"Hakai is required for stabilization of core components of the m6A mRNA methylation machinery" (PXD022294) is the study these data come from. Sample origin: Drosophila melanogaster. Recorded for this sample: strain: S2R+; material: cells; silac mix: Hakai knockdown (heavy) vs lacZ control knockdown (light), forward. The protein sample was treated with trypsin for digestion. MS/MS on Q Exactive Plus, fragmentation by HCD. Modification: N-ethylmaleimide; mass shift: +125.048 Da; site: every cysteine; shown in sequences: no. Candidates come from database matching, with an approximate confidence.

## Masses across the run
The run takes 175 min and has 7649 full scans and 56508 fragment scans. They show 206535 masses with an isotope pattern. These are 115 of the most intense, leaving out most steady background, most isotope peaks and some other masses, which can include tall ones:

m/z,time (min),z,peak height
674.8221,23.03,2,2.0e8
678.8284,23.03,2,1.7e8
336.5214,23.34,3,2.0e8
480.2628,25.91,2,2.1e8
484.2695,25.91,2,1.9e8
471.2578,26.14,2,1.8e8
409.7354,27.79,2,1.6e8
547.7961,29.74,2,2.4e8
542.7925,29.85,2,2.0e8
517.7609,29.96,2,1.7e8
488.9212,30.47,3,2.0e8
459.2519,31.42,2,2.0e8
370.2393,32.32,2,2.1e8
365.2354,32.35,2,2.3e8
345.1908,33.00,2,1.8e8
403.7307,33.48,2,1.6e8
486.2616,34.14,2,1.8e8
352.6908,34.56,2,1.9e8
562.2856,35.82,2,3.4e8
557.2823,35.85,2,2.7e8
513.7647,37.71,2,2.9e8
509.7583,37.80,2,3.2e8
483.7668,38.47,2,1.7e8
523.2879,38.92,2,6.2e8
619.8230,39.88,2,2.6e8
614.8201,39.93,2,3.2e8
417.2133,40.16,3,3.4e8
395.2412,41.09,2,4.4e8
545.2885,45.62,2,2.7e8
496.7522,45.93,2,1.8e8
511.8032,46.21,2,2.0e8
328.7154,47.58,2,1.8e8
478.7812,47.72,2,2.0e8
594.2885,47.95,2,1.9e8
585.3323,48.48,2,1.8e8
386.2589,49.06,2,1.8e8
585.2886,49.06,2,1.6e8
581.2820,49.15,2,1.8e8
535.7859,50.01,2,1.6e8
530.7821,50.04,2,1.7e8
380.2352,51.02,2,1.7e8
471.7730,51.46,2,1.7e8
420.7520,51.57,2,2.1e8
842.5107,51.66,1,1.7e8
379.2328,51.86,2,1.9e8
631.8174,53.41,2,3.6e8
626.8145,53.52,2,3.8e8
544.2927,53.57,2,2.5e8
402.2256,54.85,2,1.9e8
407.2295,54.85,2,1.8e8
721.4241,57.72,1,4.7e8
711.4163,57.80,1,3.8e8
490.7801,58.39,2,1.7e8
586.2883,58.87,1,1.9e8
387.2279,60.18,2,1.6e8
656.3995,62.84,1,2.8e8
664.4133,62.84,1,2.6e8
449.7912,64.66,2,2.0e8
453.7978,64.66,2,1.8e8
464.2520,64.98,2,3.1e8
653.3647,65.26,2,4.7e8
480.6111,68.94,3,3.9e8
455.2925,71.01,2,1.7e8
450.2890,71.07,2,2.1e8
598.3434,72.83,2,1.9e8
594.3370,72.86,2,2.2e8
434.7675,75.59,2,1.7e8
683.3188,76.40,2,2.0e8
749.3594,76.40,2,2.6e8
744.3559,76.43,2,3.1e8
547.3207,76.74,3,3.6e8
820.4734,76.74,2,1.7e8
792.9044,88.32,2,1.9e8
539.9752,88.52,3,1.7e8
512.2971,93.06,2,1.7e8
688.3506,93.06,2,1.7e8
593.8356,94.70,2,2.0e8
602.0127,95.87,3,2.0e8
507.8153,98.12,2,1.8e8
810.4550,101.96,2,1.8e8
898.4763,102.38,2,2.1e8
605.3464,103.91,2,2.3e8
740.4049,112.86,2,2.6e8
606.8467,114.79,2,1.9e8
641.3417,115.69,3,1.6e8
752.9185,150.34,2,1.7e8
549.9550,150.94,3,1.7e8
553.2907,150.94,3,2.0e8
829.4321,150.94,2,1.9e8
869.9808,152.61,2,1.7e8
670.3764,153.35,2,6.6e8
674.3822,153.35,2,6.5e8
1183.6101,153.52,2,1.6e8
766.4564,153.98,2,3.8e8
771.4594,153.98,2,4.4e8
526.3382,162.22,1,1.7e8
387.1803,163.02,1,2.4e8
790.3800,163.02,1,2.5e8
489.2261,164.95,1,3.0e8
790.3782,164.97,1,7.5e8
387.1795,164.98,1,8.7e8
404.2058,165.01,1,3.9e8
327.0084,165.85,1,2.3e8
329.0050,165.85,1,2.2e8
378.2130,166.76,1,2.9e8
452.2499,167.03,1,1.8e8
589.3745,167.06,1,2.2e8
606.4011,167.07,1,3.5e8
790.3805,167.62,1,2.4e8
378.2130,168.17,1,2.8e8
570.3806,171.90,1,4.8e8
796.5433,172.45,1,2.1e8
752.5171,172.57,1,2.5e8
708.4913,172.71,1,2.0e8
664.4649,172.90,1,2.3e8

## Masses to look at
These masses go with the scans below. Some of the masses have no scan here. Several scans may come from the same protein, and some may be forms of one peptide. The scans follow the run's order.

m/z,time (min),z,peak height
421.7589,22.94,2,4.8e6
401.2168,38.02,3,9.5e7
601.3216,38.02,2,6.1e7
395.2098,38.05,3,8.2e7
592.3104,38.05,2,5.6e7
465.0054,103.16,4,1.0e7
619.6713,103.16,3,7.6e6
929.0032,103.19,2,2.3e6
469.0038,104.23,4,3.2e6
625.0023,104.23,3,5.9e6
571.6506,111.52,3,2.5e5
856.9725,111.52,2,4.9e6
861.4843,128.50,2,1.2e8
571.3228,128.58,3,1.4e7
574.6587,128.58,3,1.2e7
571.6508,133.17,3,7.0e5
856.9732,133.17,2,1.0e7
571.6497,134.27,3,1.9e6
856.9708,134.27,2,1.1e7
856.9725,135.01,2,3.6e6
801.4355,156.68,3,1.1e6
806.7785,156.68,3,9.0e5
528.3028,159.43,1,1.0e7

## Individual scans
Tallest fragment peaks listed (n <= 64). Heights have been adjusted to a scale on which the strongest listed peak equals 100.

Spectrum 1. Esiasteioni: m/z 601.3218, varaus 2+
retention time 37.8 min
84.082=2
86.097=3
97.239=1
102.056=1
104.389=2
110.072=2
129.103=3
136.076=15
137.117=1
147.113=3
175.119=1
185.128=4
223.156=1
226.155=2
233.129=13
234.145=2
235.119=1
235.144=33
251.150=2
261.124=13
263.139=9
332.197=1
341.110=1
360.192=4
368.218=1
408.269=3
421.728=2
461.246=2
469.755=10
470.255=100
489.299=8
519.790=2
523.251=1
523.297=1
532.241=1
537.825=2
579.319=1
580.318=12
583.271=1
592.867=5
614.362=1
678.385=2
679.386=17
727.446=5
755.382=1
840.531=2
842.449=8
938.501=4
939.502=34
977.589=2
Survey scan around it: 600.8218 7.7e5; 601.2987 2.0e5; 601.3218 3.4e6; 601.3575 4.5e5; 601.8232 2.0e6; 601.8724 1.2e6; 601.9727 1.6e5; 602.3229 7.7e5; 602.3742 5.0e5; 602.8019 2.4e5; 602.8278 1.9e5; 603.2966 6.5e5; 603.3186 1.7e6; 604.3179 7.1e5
Peptide call: YVPYVGDSK[Label:13C(6)15N(2)]R[Label:13C(6)15N(4)]
ID confidence: confident
Source protein: Inositol-3-phosphate synthase (Inos, O97477)
Peak labels: imm. Y (136.076), y1 (185.128), internal-PY-CO (233.129), a2 (235.144), internal-PY (261.124), b2 (263.139), a3 (332.197), b3 (360.192), y3 (408.269), y7 2+ (421.728), y8-H2O 2+ (461.246), y8 2+ (470.255), y9 2+ (519.790), b4 (523.251), y4 (523.297), internal-PYVGD (532.241), y5 (580.318), y6 (679.386), y7 (842.449), y8 (939.502)

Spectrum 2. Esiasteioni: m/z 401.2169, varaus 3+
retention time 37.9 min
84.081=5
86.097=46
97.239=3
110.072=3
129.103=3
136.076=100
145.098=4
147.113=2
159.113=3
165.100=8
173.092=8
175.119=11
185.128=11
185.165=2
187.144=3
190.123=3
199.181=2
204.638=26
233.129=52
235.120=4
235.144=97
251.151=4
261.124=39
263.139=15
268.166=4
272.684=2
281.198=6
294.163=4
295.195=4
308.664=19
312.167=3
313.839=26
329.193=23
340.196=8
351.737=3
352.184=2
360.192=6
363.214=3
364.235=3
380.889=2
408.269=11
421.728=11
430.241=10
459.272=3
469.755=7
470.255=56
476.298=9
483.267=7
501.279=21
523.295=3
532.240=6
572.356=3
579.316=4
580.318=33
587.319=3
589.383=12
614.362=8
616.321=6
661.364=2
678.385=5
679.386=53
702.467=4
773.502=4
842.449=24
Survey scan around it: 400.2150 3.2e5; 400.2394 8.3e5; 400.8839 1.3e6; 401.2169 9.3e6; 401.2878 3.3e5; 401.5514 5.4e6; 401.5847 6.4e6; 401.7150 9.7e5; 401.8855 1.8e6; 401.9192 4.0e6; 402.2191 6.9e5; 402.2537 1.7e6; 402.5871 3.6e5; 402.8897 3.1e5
Same neutral mass as scan 1, in a different charge state and at about the same time. The peaks in common include scan 1's y1, y3, y4, y5, y6, y7, y7 2+ and y8 2+.
Peptide call: YVPYVGDSK[Label:13C(6)15N(2)]R[Label:13C(6)15N(4)]
ID confidence: confident
Source protein: Inositol-3-phosphate synthase (Inos, O97477)
Peak labels: imm. Y (136.076), y1 (185.128), y3 2+ (204.638), internal-PY-CO (233.129), a2 (235.144), internal-PY (261.124), b2 (263.139), y8 3+ (313.839), y6 2+ (340.196), b3 (360.192), y3 (408.269), y7 2+ (421.728), y8 2+ (470.255), y4 (523.295), internal-PYVGD (532.240), y5 (580.318), y6 (679.386), y7 (842.449)

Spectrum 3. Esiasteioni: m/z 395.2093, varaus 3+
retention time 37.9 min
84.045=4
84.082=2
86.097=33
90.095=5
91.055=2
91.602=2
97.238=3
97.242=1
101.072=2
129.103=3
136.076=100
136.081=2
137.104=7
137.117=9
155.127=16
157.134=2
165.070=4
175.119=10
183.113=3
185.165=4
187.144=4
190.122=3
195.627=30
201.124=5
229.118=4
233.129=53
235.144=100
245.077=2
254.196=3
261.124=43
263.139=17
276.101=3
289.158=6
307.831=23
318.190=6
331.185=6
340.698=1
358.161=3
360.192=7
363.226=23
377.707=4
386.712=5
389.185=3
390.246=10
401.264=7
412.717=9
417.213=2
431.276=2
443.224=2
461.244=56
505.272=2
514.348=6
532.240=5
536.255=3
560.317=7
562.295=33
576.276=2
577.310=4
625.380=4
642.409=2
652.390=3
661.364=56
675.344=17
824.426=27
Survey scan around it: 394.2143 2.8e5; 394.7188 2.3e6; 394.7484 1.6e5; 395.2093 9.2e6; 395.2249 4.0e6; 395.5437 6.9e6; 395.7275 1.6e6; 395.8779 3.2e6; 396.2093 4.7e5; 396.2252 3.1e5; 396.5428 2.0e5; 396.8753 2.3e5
Against scan 2, this peptide measures about 18.02 Da lighter. Shared peaks include scan 2's b2 and b3. Moved by the same mass, divided by the ion's charge: that scan's y3 to 390.246, y3 2+ to 195.627, y4 to 505.272, y5 to 562.295, y6 to 661.364.
Peptide call: YVPYVGDSKR
ID confidence: confident
Source protein: Inositol-3-phosphate synthase (Inos, O97477)
Peak labels: imm. K-NH3 (84.082), imm. Y (136.076), y1 (175.119), y3 2+ (195.627), internal-PY-CO (233.129), a2 (235.144), internal-PY (261.124), b2 (263.139), y8 3+ (307.831), y6 2+ (331.185), b3 (360.192), y3 (390.246), y7 2+ (412.717), internal-PYVG (417.213), y8 2+ (461.244), y4 (505.272), internal-PYVGD (532.240), y5 (562.295), y6 (661.364), y7 (824.426)

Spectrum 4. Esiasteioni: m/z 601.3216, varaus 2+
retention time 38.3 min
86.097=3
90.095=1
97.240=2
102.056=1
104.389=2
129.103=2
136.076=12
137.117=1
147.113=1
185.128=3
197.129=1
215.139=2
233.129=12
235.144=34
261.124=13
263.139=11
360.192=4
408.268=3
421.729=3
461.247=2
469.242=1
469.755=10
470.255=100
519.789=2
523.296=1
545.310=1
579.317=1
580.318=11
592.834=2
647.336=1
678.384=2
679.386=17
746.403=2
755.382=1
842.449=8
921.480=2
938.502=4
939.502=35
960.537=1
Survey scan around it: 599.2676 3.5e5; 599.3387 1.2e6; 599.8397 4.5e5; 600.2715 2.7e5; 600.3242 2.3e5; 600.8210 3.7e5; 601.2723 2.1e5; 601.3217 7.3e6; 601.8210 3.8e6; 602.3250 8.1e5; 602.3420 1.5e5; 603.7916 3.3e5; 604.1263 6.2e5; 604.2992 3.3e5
Same neutral mass as scan 2, at another charge and at about the same time. Recurring here: scan 2's y1, y3, y4, y5, y6, y7, y7 2+ and y8 2+.
Peptide call: YVPYVGDSK[Label:13C(6)15N(2)]R[Label:13C(6)15N(4)]
ID confidence: confident
Source protein: Inositol-3-phosphate synthase (Inos, O97477)
Peak labels: imm. Y (136.076), y1 (185.128), internal-VP (197.129), internal-PY-CO (233.129), a2 (235.144), internal-PY (261.124), b2 (263.139), b3 (360.192), y3 (408.268), y7 2+ (421.729), y8-H2O 2+ (461.247), y8 2+ (470.255), y9 2+ (519.789), y4 (523.296), y5 (580.318), y6 (679.386), y7 (842.449), y8 (939.502)

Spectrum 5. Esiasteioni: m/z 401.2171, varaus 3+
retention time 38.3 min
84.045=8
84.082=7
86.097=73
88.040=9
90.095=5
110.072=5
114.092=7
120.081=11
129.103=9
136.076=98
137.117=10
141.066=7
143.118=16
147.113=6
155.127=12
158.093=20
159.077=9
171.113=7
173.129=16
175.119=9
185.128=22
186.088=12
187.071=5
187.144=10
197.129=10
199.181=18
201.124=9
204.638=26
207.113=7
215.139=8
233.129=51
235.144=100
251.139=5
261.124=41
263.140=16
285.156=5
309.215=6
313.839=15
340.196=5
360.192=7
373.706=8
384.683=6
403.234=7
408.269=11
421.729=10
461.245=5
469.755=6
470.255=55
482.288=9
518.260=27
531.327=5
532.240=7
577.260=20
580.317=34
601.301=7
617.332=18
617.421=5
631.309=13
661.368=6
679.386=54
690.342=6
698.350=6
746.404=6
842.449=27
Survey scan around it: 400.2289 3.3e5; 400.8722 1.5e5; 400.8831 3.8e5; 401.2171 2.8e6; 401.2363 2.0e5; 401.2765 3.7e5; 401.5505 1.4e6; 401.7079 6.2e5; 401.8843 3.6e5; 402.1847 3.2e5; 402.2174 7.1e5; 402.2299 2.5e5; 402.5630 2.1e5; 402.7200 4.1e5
Same neutral mass as scan 1, in a different charge state. Shared peaks include scan 1's b3, y1, y3, y5, y6, y7, y7 2+ and y8 2+.
Peptide call: YVPYVGDSK[Label:13C(6)15N(2)]R[Label:13C(6)15N(4)]
ID confidence: confident
Source protein: Inositol-3-phosphate synthase (Inos, O97477)
Peak labels: imm. D (88.040), imm. Y (136.076), y1 (185.128), internal-VP (197.129), y3 2+ (204.638), internal-PY-CO (233.129), a2 (235.144), internal-PY (261.124), b2 (263.140), y8 3+ (313.839), y6 2+ (340.196), b3 (360.192), y3 (408.269), y7 2+ (421.729), y8-H2O 2+ (461.245), y8 2+ (470.255), internal-PYVGD (532.240), y5 (580.317), y6 (679.386), y7 (842.449)

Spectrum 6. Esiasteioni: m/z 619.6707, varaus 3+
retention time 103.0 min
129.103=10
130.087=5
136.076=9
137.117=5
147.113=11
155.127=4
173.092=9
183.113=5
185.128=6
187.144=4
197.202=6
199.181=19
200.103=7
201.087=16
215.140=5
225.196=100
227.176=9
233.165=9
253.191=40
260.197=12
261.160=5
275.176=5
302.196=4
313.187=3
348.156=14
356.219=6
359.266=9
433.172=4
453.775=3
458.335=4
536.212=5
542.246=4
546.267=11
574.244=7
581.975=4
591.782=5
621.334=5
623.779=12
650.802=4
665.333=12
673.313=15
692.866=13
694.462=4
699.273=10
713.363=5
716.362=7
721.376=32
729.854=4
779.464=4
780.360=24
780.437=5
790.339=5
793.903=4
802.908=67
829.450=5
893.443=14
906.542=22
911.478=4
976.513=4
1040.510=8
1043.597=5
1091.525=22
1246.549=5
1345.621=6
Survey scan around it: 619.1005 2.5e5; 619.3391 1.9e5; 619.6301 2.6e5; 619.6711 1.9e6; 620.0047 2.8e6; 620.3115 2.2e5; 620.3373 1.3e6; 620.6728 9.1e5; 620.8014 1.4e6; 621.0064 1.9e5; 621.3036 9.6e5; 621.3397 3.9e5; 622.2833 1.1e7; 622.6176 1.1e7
Peptide call: [Delta:H(2)C(2)]-LLYGPDEHPDHVVVIK
ID confidence: likely
Source protein: Inositol-3-phosphate synthase (Inos, O97477), if the peptide is right
Peak labels: y1-H2O (129.103), y1-NH3 (130.087), imm. Y (136.076), y1 (147.113), a2 (225.196), b2 (253.191), y2 (260.197), y3 (359.266), internal-YGPD (433.172), y8 2+ (453.775), y4 (458.335), b11 2+ (650.802), y12 2+ (692.866), y6 (694.462), y13 2+ (721.376), y14-H2O 2+ (793.903), y14 2+ (802.908), y8 (906.542), y9 (1043.597)

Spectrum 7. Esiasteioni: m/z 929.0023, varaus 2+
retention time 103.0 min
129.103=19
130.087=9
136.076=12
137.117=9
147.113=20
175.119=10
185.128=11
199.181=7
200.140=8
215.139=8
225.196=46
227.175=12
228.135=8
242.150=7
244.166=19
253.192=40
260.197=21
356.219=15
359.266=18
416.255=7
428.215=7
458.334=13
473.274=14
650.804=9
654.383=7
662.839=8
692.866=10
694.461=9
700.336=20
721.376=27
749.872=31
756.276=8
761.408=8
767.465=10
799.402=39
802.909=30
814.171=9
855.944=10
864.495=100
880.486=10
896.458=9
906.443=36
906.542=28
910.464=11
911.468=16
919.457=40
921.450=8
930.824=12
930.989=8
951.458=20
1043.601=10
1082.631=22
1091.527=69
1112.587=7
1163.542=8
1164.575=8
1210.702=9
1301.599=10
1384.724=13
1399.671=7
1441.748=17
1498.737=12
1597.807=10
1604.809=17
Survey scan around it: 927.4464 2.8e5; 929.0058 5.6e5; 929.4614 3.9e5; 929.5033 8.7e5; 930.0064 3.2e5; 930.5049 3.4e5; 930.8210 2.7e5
Peptide call: [Delta:H(2)C(2)]-LLYGPDEHPDHVVVIK
ID confidence: likely
Source protein: Inositol-3-phosphate synthase (Inos, O97477), if the peptide is right
Peak labels: y1-H2O (129.103), y1-NH3 (130.087), imm. Y (136.076), y1 (147.113), a2 (225.196), b2 (253.192), y2 (260.197), y3 (359.266), b3 (416.255), y4 (458.334), b4 (473.274), b11 2+ (650.804), y12 2+ (692.866), y6 (694.461), b12 2+ (700.336), y13 2+ (721.376), b13 2+ (749.872), b14 2+ (799.402), y14 2+ (802.909), b15 2+ (855.944), y8 (906.542), b8 (951.458), y9 (1043.601), b10 (1163.542), y12 (1384.724), b12 (1399.671), y13 (1441.748), b13 (1498.737), b14 (1597.807), y14 (1604.809)

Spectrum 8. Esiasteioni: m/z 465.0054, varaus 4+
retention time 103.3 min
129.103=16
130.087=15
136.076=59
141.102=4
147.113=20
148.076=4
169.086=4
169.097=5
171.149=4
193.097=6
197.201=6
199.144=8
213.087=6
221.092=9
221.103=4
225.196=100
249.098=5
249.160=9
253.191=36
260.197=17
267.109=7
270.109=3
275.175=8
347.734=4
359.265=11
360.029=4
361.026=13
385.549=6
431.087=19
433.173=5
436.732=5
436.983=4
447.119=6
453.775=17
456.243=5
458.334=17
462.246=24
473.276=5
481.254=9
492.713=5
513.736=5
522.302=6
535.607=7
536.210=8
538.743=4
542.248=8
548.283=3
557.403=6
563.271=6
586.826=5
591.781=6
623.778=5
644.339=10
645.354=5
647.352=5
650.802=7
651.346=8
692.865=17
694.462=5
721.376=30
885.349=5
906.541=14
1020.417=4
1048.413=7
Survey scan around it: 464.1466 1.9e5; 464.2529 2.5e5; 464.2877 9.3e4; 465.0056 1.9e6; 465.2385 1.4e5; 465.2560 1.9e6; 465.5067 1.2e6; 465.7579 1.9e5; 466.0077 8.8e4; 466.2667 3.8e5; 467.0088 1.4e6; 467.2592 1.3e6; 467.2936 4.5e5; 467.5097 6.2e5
Peptide call: [Delta:H(2)C(2)]-LLYGPDEHPDHVVVIK
ID confidence: likely
Source protein: Inositol-3-phosphate synthase (Inos, O97477), if the peptide is right
Peak labels: y1-H2O (129.103), y1-NH3 (130.087), imm. Y (136.076), y1 (147.113), internal-VV-CO (171.149), internal-YG-CO (193.097), internal-VV (199.144), internal-PD (213.087), internal-YG (221.092), a2 (225.196), internal-EH-H2O (249.098), b2 (253.191), y2 (260.197), internal-EH (267.109), internal-GPD (270.109), y6 2+ (347.734), y3 (359.265), internal-YGPD (433.173), y8 2+ (453.775), y4 (458.334), y12 3+ (462.246), b4 (473.276), y13 3+ (481.254), y9 2+ (522.302), y14 3+ (535.607), internal-PDHVV (548.283), y5 (557.403), y10 2+ (586.826), y11 2+ (644.339), internal-PDHVVV (647.352), b11 2+ (650.802), y12 2+ (692.865), y6 (694.462), y13 2+ (721.376), y8 (906.541)

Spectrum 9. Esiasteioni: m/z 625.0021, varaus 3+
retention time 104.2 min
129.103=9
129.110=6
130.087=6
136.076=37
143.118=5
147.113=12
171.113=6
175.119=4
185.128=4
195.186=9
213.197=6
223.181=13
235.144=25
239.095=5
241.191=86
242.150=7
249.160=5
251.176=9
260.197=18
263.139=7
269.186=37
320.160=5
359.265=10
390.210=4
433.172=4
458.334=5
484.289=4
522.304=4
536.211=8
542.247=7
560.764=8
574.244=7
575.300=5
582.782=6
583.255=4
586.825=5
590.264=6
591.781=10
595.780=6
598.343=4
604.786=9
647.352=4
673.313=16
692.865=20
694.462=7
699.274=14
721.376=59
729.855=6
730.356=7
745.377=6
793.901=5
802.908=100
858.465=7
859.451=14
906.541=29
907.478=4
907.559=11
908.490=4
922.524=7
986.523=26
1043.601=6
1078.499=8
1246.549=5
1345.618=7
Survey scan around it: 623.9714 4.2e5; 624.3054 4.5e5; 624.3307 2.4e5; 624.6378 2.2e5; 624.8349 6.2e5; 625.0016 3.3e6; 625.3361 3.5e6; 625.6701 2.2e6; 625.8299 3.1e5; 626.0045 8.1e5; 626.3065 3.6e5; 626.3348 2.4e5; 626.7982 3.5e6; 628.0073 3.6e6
Peptide call: [Acetyl]-LLYGPDEHPDHVVVIK
ID confidence: likely
Source protein: Inositol-3-phosphate synthase (Inos, O97477), if the peptide is right
Peak labels: y1-H2O (129.103), y1-NH3 (130.087), imm. Y (136.076), y1 (147.113), a2 (241.191), b2-H2O (251.176), y2 (260.197), b2 (269.186), y3 (359.265), internal-YGPD (433.172), y4 (458.334), y9 2+ (522.304), y10 2+ (586.825), b10 2+ (590.264), internal-PDHVVV (647.352), y12 2+ (692.865), y6 (694.462), y13 2+ (721.376), y14-H2O 2+ (793.901), y14 2+ (802.908), y15 2+ (859.451), y8 (906.541), y9 (1043.601)

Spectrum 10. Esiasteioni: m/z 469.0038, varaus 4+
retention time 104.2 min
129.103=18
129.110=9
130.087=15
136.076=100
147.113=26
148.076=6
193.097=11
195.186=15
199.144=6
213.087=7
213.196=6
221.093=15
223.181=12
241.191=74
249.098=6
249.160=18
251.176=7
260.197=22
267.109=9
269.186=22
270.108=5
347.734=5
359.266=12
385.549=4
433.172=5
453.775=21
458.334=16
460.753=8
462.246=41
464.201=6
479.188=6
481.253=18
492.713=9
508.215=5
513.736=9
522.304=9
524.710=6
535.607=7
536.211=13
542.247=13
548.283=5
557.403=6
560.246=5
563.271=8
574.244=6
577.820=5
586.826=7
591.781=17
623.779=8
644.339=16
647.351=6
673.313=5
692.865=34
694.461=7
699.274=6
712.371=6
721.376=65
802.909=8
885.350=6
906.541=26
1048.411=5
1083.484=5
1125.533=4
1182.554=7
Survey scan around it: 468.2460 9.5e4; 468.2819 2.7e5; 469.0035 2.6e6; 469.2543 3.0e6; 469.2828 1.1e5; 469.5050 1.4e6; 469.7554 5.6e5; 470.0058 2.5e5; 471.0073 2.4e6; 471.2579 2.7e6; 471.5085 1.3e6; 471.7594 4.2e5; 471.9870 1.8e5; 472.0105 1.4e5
Peptide call: [Acetyl]-LLYGPDEHPDHVVVIK
ID confidence: likely
Source protein: Inositol-3-phosphate synthase (Inos, O97477), if the peptide is right
Peak labels: y1-H2O (129.103), y1-NH3 (130.087), imm. Y (136.076), y1 (147.113), internal-YG-CO (193.097), internal-VV (199.144), internal-PD (213.087), internal-YG (221.093), a2 (241.191), internal-EH-H2O (249.098), b2-H2O (251.176), y2 (260.197), internal-EH (267.109), b2 (269.186), internal-GPD (270.108), y6 2+ (347.734), y3 (359.266), internal-YGPD (433.172), y8 2+ (453.775), y4 (458.334), y12 3+ (462.246), internal-PDEH (479.188), y13 3+ (481.253), y9 2+ (522.304), y14 3+ (535.607), internal-PDHVV (548.283), y5 (557.403), y10-H2O 2+ (577.820), y10 2+ (586.826), y11 2+ (644.339), internal-PDHVVV (647.351), y12 2+ (692.865), y6 (694.461), y13-H2O 2+ (712.371), y13 2+ (721.376), y14 2+ (802.909), y8 (906.541)

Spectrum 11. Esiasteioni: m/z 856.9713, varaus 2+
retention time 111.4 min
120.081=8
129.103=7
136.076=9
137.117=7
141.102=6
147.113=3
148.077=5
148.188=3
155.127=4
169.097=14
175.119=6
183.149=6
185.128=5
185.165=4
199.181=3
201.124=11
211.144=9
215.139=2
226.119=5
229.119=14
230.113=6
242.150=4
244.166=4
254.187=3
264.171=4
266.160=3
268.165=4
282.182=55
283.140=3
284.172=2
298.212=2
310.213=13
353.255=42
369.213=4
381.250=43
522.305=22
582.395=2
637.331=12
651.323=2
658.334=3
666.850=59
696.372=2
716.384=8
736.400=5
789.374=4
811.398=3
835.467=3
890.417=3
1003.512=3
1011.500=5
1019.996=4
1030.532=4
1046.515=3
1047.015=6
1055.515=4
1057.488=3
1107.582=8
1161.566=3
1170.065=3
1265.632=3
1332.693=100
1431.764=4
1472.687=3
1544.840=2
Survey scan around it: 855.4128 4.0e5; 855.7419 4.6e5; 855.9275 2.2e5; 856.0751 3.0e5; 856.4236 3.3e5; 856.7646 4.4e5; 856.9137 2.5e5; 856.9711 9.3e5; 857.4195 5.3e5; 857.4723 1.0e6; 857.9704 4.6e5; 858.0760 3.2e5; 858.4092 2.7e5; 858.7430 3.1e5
Peptide call: APLVPQGSQVVN[Deamidated]SLFR
ID confidence: confident
Source protein: Inositol-3-phosphate synthase (Inos, O97477)
Peak labels: imm. F (120.081), a2 (141.102), b2 (169.097), y1 (175.119), internal-PL-CO (183.149), internal-SL (201.124), internal-PL (211.144), internal-PQ (226.119), a3 (254.187), b3-H2O (264.171), b3 (282.182), internal-PQG (283.140), internal-PLV (310.213), a4 (353.255), b4 (381.250), y4 (522.305), y5 (637.331), y12-NH3 2+ (658.334), y12 2+ (666.850), y13 2+ (716.384), y6 (736.400), y7 (835.467), y10 (1107.582), y12 (1332.693), y13 (1431.764), y14 (1544.840)

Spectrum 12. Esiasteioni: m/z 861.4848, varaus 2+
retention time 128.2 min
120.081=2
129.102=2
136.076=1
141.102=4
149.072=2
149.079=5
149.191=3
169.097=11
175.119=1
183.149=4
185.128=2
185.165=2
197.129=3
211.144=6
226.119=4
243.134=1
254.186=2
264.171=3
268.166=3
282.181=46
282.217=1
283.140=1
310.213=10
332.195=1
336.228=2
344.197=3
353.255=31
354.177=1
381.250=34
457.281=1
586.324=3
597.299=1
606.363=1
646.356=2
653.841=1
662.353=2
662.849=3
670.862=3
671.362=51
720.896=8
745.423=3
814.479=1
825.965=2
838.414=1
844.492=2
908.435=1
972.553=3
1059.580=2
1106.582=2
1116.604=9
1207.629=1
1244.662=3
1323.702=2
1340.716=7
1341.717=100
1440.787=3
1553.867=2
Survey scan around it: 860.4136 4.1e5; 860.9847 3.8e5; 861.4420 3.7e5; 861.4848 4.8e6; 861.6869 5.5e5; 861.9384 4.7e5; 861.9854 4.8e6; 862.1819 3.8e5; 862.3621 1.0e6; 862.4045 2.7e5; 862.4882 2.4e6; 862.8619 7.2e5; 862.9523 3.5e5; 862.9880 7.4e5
Relative to scan 11, the neutral mass is about 9.03 Da heavier. Shared peaks include scan 11's b2, b3 and b4. Moved by the same mass: that scan's y5 to 646.356, y6 to 745.423, y7 to 844.492, y10 to 1116.604, y12 to 1341.717.
Peptide call: APLVPQGSQVVNSLFR[Label:13C(6)15N(4)]
ID confidence: confident
Source protein: Inositol-3-phosphate synthase (Inos, O97477)
Peak labels: imm. F (120.081), a2 (141.102), b2 (169.097), internal-PL-CO (183.149), y1 (185.128), internal-VP (197.129), internal-PL (211.144), internal-PQ (226.119), a3 (254.186), b3-H2O (264.171), b3 (282.181), internal-PQG (283.140), internal-PLV (310.213), y2 (332.195), a4 (353.255), b4 (381.250), internal-PQGSQV (597.299), b6 (606.363), y5 (646.356), y12-H2O 2+ (662.353), y12-NH3 2+ (662.849), y12 2+ (671.362), y13 2+ (720.896), y6 (745.423), y15 2+ (825.965), y7 (844.492), y8 (972.553), y9 (1059.580), y10 (1116.604), y11 (1244.662), y12-H2O (1323.702), y12 (1341.717), y13 (1440.787), y14 (1553.867)

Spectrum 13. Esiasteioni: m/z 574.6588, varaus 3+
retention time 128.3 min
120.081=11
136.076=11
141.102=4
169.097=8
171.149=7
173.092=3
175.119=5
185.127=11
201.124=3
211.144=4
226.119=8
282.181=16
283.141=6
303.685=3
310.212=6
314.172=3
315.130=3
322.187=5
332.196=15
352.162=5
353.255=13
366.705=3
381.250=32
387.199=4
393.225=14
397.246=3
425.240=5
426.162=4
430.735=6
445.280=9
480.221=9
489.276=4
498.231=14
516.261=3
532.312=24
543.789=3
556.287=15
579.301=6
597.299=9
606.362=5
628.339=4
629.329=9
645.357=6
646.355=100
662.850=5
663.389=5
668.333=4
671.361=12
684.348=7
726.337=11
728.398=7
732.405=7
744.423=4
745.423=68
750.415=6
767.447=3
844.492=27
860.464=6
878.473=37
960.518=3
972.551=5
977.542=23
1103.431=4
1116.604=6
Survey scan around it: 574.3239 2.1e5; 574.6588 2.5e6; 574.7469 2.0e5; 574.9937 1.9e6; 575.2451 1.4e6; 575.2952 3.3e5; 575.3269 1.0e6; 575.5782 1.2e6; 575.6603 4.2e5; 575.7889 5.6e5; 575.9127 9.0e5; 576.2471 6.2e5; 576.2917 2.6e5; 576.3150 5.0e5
Same neutral mass as scan 12, at another charge and at about the same time. Shared peaks include scan 12's y1, y2, y5, y6, y7, y8, y10 and y12 2+.
Peptide call: APLVPQGSQVVNSLFR[Label:13C(6)15N(4)]
ID confidence: confident
Source protein: Inositol-3-phosphate synthase (Inos, O97477)
Peak labels: imm. F (120.081), a2 (141.102), b2 (169.097), y1 (185.127), internal-SL (201.124), internal-PL (211.144), internal-PQ (226.119), b3 (282.181), internal-PQG (283.141), internal-PLV (310.212), y2 (332.196), a4 (353.255), b4 (381.250), y3 (445.280), internal-PQGSQ (498.231), y4 (532.312), internal-PQGSQV (597.299), b6 (606.362), y5-H2O (628.339), y5-NH3 (629.329), y5 (646.355), y12-NH3 2+ (662.850), b7 (663.389), y12 2+ (671.361), y6-NH3 (728.398), b8-H2O (732.405), y6 (745.423), b8 (750.415), y7 (844.492), b9-H2O (860.464), b9 (878.473), b10-NH3 (960.518), y8 (972.551), b10 (977.542), y10 (1116.604)

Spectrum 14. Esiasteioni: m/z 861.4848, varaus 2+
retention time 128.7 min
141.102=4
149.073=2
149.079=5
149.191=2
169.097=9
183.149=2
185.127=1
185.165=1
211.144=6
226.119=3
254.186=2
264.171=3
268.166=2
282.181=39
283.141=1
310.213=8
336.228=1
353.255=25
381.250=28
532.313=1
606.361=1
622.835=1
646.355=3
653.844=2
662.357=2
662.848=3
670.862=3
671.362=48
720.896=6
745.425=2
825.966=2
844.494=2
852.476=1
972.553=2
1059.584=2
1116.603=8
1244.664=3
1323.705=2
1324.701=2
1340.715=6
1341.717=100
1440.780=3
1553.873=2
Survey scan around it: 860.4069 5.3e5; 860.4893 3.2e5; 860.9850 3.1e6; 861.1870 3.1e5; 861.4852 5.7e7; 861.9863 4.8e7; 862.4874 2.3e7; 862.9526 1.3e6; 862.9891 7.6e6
Same precursor as scan 12 and at about the same time. The peaks in common include that scan's y10, y11, y12, y12 2+, y13, y13 2+, y14 and y15 2+.
Peptide call: APLVPQGSQVVNSLFR[Label:13C(6)15N(4)]
ID confidence: confident
Source protein: Inositol-3-phosphate synthase (Inos, O97477)
Peak labels: a2 (141.102), b2 (169.097), internal-PL-CO (183.149), y1 (185.127), internal-PL (211.144), internal-PQ (226.119), a3 (254.186), b3-H2O (264.171), b3 (282.181), internal-PQG (283.141), internal-PLV (310.213), a4 (353.255), b4 (381.250), y4 (532.313), b6 (606.361), y11 2+ (622.835), y5 (646.355), y12-H2O 2+ (662.357), y12-NH3 2+ (662.848), y12 2+ (671.362), y13 2+ (720.896), y6 (745.425), y15 2+ (825.966), y7 (844.494), parent-H2O 2+ (852.476), y8 (972.553), y9 (1059.584), y10 (1116.603), y11 (1244.664), y12-H2O (1323.705), y12-NH3 (1324.701), y12 (1341.717), y13 (1440.780), y14 (1553.873)

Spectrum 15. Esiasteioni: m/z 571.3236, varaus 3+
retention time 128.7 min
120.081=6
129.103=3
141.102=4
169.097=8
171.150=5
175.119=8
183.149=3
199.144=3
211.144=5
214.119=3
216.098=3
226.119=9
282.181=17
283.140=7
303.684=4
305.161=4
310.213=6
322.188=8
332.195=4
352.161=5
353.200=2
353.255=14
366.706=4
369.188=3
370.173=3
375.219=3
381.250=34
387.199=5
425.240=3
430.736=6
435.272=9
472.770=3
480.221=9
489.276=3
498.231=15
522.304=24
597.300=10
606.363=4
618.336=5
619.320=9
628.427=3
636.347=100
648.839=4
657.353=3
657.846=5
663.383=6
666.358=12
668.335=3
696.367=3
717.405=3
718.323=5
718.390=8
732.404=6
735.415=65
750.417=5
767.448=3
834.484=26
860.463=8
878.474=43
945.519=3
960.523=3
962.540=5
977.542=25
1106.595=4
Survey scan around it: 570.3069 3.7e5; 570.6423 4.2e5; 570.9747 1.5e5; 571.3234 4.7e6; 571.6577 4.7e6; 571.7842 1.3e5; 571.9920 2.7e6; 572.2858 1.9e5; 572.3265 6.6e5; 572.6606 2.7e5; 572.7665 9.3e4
Compared with scan 11, the neutral mass is about 0.98 Da lighter. Shared peaks include scan 11's b2, b3, b4, y1 and y4. Moved by the same mass, divided by the ion's charge: scan 11's y5 to 636.347, y6 to 735.415, y7 to 834.484, y10 to 1106.595, y12 2+ to 666.358.
Peptide call: APLVPQGSQVVNSLFR
ID confidence: confident
Source protein: Inositol-3-phosphate synthase (Inos, O97477)
Peak labels: imm. F (120.081), a2 (141.102), b2 (169.097), internal-VV-CO (171.150), y1 (175.119), internal-PL-CO (183.149), internal-VV (199.144), internal-PL (211.144), internal-VN (214.119), internal-SQ (216.098), internal-PQ (226.119), b3 (282.181), internal-PQG (283.140), y2-NH3 (305.161), internal-PLV (310.213), y2 (322.188), a4 (353.255), internal-PQGS (370.173), b4 (381.250), y3 (435.272), y8-H2O 2+ (472.770), internal-PQGSQ (498.231), y4 (522.304), internal-PQGSQV (597.300), b6 (606.363), y5-H2O (618.336), y5-NH3 (619.320), y5 (636.347), y12-H2O 2+ (657.353), y12-NH3 2+ (657.846), b7 (663.383), y12 2+ (666.358), y6-H2O (717.405), y6-NH3 (718.390), b8-H2O (732.404), y6 (735.415), b8 (750.417), y7 (834.484), b9-H2O (860.463), b9 (878.474), y8-NH3 (945.519), b10-NH3 (960.523), y8 (962.540), b10 (977.542), y10 (1106.595)

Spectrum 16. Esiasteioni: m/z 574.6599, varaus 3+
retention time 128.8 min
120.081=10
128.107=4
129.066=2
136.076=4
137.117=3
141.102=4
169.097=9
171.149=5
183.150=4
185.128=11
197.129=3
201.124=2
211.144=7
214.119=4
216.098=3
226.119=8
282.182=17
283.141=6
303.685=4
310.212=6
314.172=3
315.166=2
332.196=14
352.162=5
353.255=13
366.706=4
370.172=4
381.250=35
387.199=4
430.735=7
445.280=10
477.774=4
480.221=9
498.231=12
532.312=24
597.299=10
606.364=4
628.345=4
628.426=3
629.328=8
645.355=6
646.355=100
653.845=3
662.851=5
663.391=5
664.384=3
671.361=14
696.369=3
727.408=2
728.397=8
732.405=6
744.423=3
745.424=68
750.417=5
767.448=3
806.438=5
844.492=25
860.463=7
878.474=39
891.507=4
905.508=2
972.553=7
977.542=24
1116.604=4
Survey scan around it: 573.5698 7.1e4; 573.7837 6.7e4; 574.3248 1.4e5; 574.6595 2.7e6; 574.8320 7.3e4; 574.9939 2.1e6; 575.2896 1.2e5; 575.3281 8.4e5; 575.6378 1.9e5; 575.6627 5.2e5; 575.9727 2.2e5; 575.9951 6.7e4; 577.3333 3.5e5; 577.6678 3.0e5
Same neutral mass as scan 12, in a different charge state. Recurring here: scan 12's y1, y2, y5, y6, y7, y8, y10 and y12 2+.
Peptide call: APLVPQGSQVVNSLFR[Label:13C(6)15N(4)]
ID confidence: confident
Source protein: Inositol-3-phosphate synthase (Inos, O97477)
Peak labels: imm. F (120.081), a2 (141.102), b2 (169.097), internal-PL-CO (183.150), y1 (185.128), internal-VP (197.129), internal-SL (201.124), internal-PL (211.144), internal-VN (214.119), internal-SQ (216.098), internal-PQ (226.119), b3 (282.182), internal-PQG (283.141), internal-PLV (310.212), y2-NH3 (315.166), y2 (332.196), a4 (353.255), internal-PQGS (370.172), b4 (381.250), y3 (445.280), y8-H2O 2+ (477.774), internal-PQGSQ (498.231), y4 (532.312), internal-PQGSQV (597.299), b6 (606.364), y5-H2O (628.345), y5-NH3 (629.328), y5 (646.355), y12-NH3 2+ (662.851), y12 2+ (671.361), y6-H2O (727.408), y6-NH3 (728.397), b8-H2O (732.405), y6 (745.424), b8 (750.417), y7 (844.492), b9-H2O (860.463), b9 (878.474), y8 (972.553), b10 (977.542), y10 (1116.604)

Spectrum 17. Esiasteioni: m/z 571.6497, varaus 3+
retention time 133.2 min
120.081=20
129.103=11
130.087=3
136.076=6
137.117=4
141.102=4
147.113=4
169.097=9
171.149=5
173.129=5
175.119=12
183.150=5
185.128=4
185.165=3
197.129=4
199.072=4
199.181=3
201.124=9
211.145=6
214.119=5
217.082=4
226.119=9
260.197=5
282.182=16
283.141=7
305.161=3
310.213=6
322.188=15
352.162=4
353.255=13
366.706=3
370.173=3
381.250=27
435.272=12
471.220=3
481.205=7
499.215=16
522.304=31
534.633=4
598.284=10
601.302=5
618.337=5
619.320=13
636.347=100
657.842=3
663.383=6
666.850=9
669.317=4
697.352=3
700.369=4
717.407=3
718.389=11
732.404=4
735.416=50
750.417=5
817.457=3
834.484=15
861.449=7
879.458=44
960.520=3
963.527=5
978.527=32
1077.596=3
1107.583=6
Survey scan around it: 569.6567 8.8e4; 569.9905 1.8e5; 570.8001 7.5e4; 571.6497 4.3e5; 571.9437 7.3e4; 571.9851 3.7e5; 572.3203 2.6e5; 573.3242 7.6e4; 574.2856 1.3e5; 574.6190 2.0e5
The same neutral mass as scan 11, at another charge, but 22 min later. A modification may sit on another residue here, which would move the fragments between the two sites. The peaks in common include that scan's b2, b3, b4, y1, y4, y10 and y12 2+.
Peptide call: APLVPQGSQ[Deamidated]VVNSLFR
ID confidence: confident
Source protein: Inositol-3-phosphate synthase (Inos, O97477)
Peak labels: imm. F (120.081), a2 (141.102), b2 (169.097), internal-SL-CO (173.129), y1 (175.119), internal-PL-CO (183.150), internal-VP (197.129), internal-SQ[Deamidated]-H2O (199.072), internal-SL (201.124), internal-PL (211.145), internal-VN (214.119), internal-SQ[Deamidated] (217.082), internal-PQ (226.119), b3 (282.182), internal-PQG (283.141), y2-NH3 (305.161), internal-PLV (310.213), y2 (322.188), a4 (353.255), internal-PQGS (370.173), b4 (381.250), y3 (435.272), internal-PQGSQ[Deamidated] (499.215), y4 (522.304), internal-PQGSQ[Deamidated]V (598.284), y5-H2O (618.337), y5-NH3 (619.320), y5 (636.347), y12-H2O 2+ (657.842), b7 (663.383), y12 2+ (666.850), y6-H2O (717.407), y6-NH3 (718.389), b8-H2O (732.404), y6 (735.416), b8 (750.417), y7-NH3 (817.457), y7 (834.484), b9-H2O (861.449), b9 (879.458), b10-H2O (960.520), y8 (963.527), b10 (978.527), b11 (1077.596), y10 (1107.583)

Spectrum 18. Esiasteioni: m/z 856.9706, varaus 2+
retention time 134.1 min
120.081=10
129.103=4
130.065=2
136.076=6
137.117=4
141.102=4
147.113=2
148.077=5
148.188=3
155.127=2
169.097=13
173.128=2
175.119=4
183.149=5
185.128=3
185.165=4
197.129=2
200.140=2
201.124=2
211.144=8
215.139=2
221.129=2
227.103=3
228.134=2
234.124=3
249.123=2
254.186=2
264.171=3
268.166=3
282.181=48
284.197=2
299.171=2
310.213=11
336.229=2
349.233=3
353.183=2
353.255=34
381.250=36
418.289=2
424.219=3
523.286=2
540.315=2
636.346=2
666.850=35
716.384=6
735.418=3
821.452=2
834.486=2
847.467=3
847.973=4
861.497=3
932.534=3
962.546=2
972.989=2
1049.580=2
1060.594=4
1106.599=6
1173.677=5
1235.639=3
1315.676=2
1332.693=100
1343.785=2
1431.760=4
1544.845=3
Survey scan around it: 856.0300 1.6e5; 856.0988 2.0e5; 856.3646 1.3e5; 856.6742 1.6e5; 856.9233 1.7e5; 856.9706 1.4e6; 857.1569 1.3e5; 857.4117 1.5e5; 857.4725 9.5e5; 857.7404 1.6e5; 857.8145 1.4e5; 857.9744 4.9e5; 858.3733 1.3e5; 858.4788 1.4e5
The same neutral mass as scan 17, at another charge. A modification may sit on another residue here, which would move the fragments between the two sites. The peaks in common include scan 17's b2, b3, b4, y1, y5, y6, y7 and y12 2+.
Peptide call: APLVPQ[Deamidated]GSQVVNSLFR
ID confidence: confident
Source protein: Inositol-3-phosphate synthase (Inos, O97477)
Peak labels: imm. F (120.081), a2 (141.102), b2 (169.097), internal-SL-CO (173.128), y1 (175.119), internal-PL-CO (183.149), internal-VP (197.129), internal-QV-CO (200.140), internal-SL (201.124), internal-PL (211.144), internal-PQ[Deamidated] (227.103), internal-QV (228.134), a3 (254.186), b3-H2O (264.171), b3 (282.181), internal-PLV (310.213), a4 (353.255), b4 (381.250), y5 (636.346), y12 2+ (666.850), y13 2+ (716.384), y6 (735.418), y15 2+ (821.452), y7 (834.486), parent-H2O 2+ (847.973), y8 (962.546), y9 (1049.580), y10 (1106.599), y11 (1235.639), y12-NH3 (1315.676), y12 (1332.693), y13 (1431.760), y14 (1544.845)

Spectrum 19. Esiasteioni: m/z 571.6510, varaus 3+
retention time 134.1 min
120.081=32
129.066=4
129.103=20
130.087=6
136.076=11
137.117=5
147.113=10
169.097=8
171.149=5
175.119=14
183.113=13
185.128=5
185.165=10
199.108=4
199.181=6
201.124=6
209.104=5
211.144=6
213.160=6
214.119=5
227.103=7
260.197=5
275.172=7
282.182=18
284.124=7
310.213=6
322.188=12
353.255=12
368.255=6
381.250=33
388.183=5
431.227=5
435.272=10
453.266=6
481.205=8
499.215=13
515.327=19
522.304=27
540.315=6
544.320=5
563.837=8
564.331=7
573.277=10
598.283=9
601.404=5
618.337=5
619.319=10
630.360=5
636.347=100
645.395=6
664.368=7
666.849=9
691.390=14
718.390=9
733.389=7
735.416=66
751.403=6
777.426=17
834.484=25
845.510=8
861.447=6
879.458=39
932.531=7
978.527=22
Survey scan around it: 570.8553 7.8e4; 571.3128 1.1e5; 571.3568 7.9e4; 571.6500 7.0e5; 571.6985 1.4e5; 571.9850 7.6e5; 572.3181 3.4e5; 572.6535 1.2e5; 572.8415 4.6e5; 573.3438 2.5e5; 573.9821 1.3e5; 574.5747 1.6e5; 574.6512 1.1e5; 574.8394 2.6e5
Same neutral mass as scan 11, in a different charge state, but 23 min later. A modification may sit on another residue here, which would move the fragments between the two sites. The peaks in common include scan 11's b2, b3, b4, y1, y4 and y12 2+.
Peptide call: APLVPQ[Deamidated]GSQVVNSLFR
ID confidence: probable
Source protein: Inositol-3-phosphate synthase (Inos, O97477)
Peak labels: imm. F (120.081), b2 (169.097), y1 (175.119), internal-SL-H2O (183.113), internal-LV-CO (185.165), internal-PQ[Deamidated]-CO (199.108), internal-SL (201.124), internal-PL (211.144), internal-LV (213.160), internal-VN (214.119), internal-PQ[Deamidated] (227.103), b3 (282.182), internal-PQ[Deamidated]G (284.124), internal-PLV (310.213), y2 (322.188), a4 (353.255), b4 (381.250), y3 (435.272), internal-PQ[Deamidated]GSQ (499.215), y4 (522.304), internal-PQ[Deamidated]GSQV (598.283), y5-H2O (618.337), y5-NH3 (619.319), y5 (636.347), b7 (664.368), y12 2+ (666.849), y6-NH3 (718.390), b8-H2O (733.389), y6 (735.416), b8 (751.403), y7 (834.484), b9-H2O (861.447), b9 (879.458), b10 (978.527)

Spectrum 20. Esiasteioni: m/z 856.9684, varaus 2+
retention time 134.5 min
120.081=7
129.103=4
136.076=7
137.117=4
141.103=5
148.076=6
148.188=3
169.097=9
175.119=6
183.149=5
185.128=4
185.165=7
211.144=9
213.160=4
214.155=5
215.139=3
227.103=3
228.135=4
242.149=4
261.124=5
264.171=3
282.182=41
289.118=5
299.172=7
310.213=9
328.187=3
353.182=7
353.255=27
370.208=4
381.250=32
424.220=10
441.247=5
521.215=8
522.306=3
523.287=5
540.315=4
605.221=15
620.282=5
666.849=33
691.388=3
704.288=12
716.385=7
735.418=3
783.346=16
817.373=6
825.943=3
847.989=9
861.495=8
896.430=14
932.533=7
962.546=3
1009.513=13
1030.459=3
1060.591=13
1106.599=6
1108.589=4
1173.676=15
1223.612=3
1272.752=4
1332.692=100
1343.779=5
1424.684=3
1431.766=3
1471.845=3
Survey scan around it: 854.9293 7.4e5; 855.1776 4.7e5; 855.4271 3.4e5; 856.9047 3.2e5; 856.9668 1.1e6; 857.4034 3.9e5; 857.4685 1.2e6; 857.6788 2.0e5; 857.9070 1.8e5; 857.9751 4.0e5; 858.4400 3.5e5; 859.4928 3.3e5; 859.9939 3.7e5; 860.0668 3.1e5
The same precursor as scan 18 and at about the same time. Shared peaks include that scan's y1, y6, y8, y10, y12, y12 2+, y13 and y13 2+.
Peptide call: APLVPQ[Deamidated]GSQVVNSLFR
ID confidence: confident
Source protein: Inositol-3-phosphate synthase (Inos, O97477)
Peak labels: imm. F (120.081), a2 (141.103), b2 (169.097), y1 (175.119), internal-PL-CO (183.149), internal-LV-CO (185.165), internal-PL (211.144), internal-LV (213.160), internal-PQ[Deamidated] (227.103), internal-QV (228.135), b3-H2O (264.171), b3 (282.182), internal-PLV (310.213), a4 (353.255), b4 (381.250), internal-QVVN (441.247), y4 (522.306), y12 2+ (666.849), y13 2+ (716.385), y6 (735.418), y8 (962.546), y10 (1106.599), y12 (1332.692), y13 (1431.766)

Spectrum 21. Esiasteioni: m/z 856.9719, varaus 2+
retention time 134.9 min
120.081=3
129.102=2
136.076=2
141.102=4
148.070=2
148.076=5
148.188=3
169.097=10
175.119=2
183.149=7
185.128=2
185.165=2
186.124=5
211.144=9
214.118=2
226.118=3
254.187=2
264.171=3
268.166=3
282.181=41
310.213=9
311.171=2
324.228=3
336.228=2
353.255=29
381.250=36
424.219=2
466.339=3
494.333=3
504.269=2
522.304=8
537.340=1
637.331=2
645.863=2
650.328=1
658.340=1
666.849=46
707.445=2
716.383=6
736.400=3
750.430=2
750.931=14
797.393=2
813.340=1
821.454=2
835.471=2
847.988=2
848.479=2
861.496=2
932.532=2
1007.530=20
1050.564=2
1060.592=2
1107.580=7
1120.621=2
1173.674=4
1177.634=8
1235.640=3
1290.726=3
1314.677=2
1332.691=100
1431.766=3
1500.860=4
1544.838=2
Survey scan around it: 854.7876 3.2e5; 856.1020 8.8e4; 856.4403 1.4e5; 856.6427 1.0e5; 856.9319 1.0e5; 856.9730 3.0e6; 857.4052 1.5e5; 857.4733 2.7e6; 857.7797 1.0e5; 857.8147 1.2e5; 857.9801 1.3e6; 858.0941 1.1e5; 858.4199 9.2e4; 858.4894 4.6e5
Same precursor as scan 11, but 24 min later. The peaks in common include that scan's y6, y7, y10, y12, y12 2+, y13, y13 2+ and y14.
Peptide call: APLVPQGSQVVN[Deamidated]SLFR
ID confidence: confident
Source protein: Inositol-3-phosphate synthase (Inos, O97477)
Peak labels: imm. F (120.081), a2 (141.102), b2 (169.097), y1 (175.119), internal-PL-CO (183.149), internal-PL (211.144), internal-PQ (226.118), a3 (254.187), b3-H2O (264.171), b3 (282.181), internal-PLV (310.213), a4 (353.255), b4 (381.250), y4 (522.304), y5 (637.331), y12-NH3 2+ (658.340), y12 2+ (666.849), y13 2+ (716.383), y6 (736.400), y15 2+ (821.454), y7 (835.471), y9 (1050.564), y10 (1107.580), y11 (1235.640), y12-H2O (1314.677), y12 (1332.691), y13 (1431.766), y14 (1544.838)

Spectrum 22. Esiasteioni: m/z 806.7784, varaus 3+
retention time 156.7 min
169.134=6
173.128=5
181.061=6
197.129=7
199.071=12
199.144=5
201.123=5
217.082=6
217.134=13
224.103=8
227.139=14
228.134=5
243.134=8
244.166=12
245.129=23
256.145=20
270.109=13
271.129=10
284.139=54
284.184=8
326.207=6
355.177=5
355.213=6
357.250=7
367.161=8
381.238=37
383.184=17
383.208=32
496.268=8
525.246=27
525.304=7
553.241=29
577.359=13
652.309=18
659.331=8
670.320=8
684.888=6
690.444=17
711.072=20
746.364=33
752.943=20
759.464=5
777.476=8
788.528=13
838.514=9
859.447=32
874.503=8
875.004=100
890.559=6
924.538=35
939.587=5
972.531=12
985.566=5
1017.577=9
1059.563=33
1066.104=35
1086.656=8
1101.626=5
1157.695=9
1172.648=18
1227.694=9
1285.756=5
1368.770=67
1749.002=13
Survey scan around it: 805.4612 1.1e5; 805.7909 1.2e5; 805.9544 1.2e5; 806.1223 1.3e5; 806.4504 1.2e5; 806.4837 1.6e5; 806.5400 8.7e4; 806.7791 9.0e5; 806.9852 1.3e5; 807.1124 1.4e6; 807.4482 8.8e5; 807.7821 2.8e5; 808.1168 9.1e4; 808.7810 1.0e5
Peptide call: ESAPWVPFK[Label:13C(6)15N(2)]PVLSLLSYLCK[Label:13C(6)15N(2)]
ID confidence: confident
Source protein: Inositol-3-phosphate synthase (Inos, O97477)
Peak labels: internal-VP-CO (169.134), internal-LS-CO (173.128), internal-VP (197.129), b2-H2O (199.071), internal-LS (201.123), b2 (217.082), internal-PF-CO (217.134), internal-PF (245.129), internal-PW-CO (256.145), b3-H2O (270.109), internal-PW (284.139), internal-FK[Label:13C(6)15N(2)] (284.184), internal-APW (355.177), b4-H2O (367.161), internal-PFK[Label:13C(6)15N(2)] (381.238), y2 (383.184), internal-PWV (383.208), y3 (496.268), b5-H2O (553.241), internal-PFK[Label:13C(6)15N(2)]PV (577.359), b6-H2O (652.309), y4 (659.331), b6 (670.320), y11 2+ (684.888), internal-PFK[Label:13C(6)15N(2)]PVL (690.444), y17 3+ (711.072), y5 (746.364), y12 2+ (752.943), y6 (859.447), y14 2+ (875.004), y15 2+ (924.538), y7 (972.531), y16 2+ (1017.577), y8 (1059.563), y17 2+ (1066.104), y18 2+ (1101.626), y9 (1172.648), y11 (1368.770), y14 (1749.002)

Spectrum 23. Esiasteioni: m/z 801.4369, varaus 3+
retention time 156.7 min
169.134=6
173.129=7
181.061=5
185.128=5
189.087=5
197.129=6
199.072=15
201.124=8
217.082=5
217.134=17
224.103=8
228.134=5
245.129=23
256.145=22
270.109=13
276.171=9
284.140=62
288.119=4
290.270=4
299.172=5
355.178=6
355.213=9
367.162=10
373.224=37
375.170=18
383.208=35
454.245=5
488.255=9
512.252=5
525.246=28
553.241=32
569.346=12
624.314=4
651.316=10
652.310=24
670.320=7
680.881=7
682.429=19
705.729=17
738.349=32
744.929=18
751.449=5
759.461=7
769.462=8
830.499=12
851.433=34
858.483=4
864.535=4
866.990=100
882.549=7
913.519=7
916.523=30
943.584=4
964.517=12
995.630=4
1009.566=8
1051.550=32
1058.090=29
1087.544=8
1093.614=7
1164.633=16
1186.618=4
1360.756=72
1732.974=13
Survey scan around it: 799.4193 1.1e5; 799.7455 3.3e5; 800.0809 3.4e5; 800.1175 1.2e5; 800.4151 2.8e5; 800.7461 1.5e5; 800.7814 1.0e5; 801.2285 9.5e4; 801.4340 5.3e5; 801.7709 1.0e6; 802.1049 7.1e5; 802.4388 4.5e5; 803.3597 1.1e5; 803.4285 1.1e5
Against scan 22, this peptide measures about 16.02 Da lighter. The peaks in common include scan 22's b2 and b6. Moved by the same mass, divided by the ion's charge: that scan's y12 2+ to 744.929, y14 to 1732.974, y14 2+ to 866.990, y15 2+ to 916.523, y16 2+ to 1009.566.
Peptide call: ESAPWVPFKPVLSLLSYLCK
ID confidence: confident
Source protein: Inositol-3-phosphate synthase (Inos, O97477)
Peak labels: internal-VP-CO (169.134), internal-LS-CO (173.129), a2 (189.087), internal-VP (197.129), b2-H2O (199.072), internal-LS (201.124), b2 (217.082), internal-PF-CO (217.134), internal-PF (245.129), internal-PW-CO (256.145), b3-H2O (270.109), internal-FK (276.171), internal-PW (284.140), b3 (288.119), internal-APW (355.178), b4-H2O (367.162), internal-PFK (373.224), y2 (375.170), internal-PWV (383.208), internal-APWV (454.245), y3 (488.255), b5-H2O (553.241), internal-PFKPV (569.346), y4 (651.316), b6-H2O (652.310), b6 (670.320), y11 2+ (680.881), internal-PFKPVL (682.429), y17 3+ (705.729), y5 (738.349), y12 2+ (744.929), y6 (851.433), y14-NH3 2+ (858.483), y14 2+ (866.990), y15 2+ (916.523), y7 (964.517), y16 2+ (1009.566), y8 (1051.550), y17 2+ (1058.090), y18 2+ (1093.614), y9 (1164.633), y11 (1360.756), y14 (1732.974)

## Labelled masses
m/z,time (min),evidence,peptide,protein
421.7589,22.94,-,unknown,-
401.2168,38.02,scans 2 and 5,YVPYVGDSK[Label:13C(6)15N(2)]R[Label:13C(6)15N(4)],Inos
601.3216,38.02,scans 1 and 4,YVPYVGDSK[Label:13C(6)15N(2)]R[Label:13C(6)15N(4)],Inos
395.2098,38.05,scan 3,YVPYVGDSKR,Inos
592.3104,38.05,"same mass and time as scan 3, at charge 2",YVPYVGDSKR,Inos
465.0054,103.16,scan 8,[Delta:H(2)C(2)]-LLYGPDEHPDHVVVIK (uncertain),"Inos, if the peptide is right"
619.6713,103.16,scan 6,[Delta:H(2)C(2)]-LLYGPDEHPDHVVVIK (uncertain),"Inos, if the peptide is right"
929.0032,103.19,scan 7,[Delta:H(2)C(2)]-LLYGPDEHPDHVVVIK (uncertain),"Inos, if the peptide is right"
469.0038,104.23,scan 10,[Acetyl]-LLYGPDEHPDHVVVIK (uncertain),"Inos, if the peptide is right"
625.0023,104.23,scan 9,[Acetyl]-LLYGPDEHPDHVVVIK (uncertain),"Inos, if the peptide is right"
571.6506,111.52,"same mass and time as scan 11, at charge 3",APLVPQGSQVVN[Deamidated]SLFR,Inos
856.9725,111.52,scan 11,APLVPQGSQVVN[Deamidated]SLFR,Inos
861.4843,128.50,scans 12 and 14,APLVPQGSQVVNSLFR[Label:13C(6)15N(4)],Inos
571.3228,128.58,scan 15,APLVPQGSQVVNSLFR,Inos
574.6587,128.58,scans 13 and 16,APLVPQGSQVVNSLFR[Label:13C(6)15N(4)],Inos
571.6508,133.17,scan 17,APLVPQGSQ[Deamidated]VVNSLFR,Inos
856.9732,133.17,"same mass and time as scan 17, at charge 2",APLVPQGSQ[Deamidated]VVNSLFR,Inos
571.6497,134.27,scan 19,APLVPQ[Deamidated]GSQVVNSLFR,Inos
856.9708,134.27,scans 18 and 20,APLVPQ[Deamidated]GSQVVNSLFR,Inos
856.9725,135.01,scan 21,APLVPQGSQVVN[Deamidated]SLFR,Inos
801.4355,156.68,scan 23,ESAPWVPFKPVLSLLSYLCK,Inos
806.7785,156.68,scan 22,ESAPWVPFK[Label:13C(6)15N(2)]PVLSLLSYLCK[Label:13C(6)15N(2)],Inos
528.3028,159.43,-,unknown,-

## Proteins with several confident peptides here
- Scans 1, 2, 3, 4, 5, 11, 12, 13, 14, 15, 16, 17, 18, 19, 20, 21, 22 and 23: 3 peptides of Inositol-3-phosphate synthase (Inos, O97477). These scans cover residues 389-398 and 452-487 of its 565 residues. Scans 6, 7, 8, 9 and 10 may belong here too.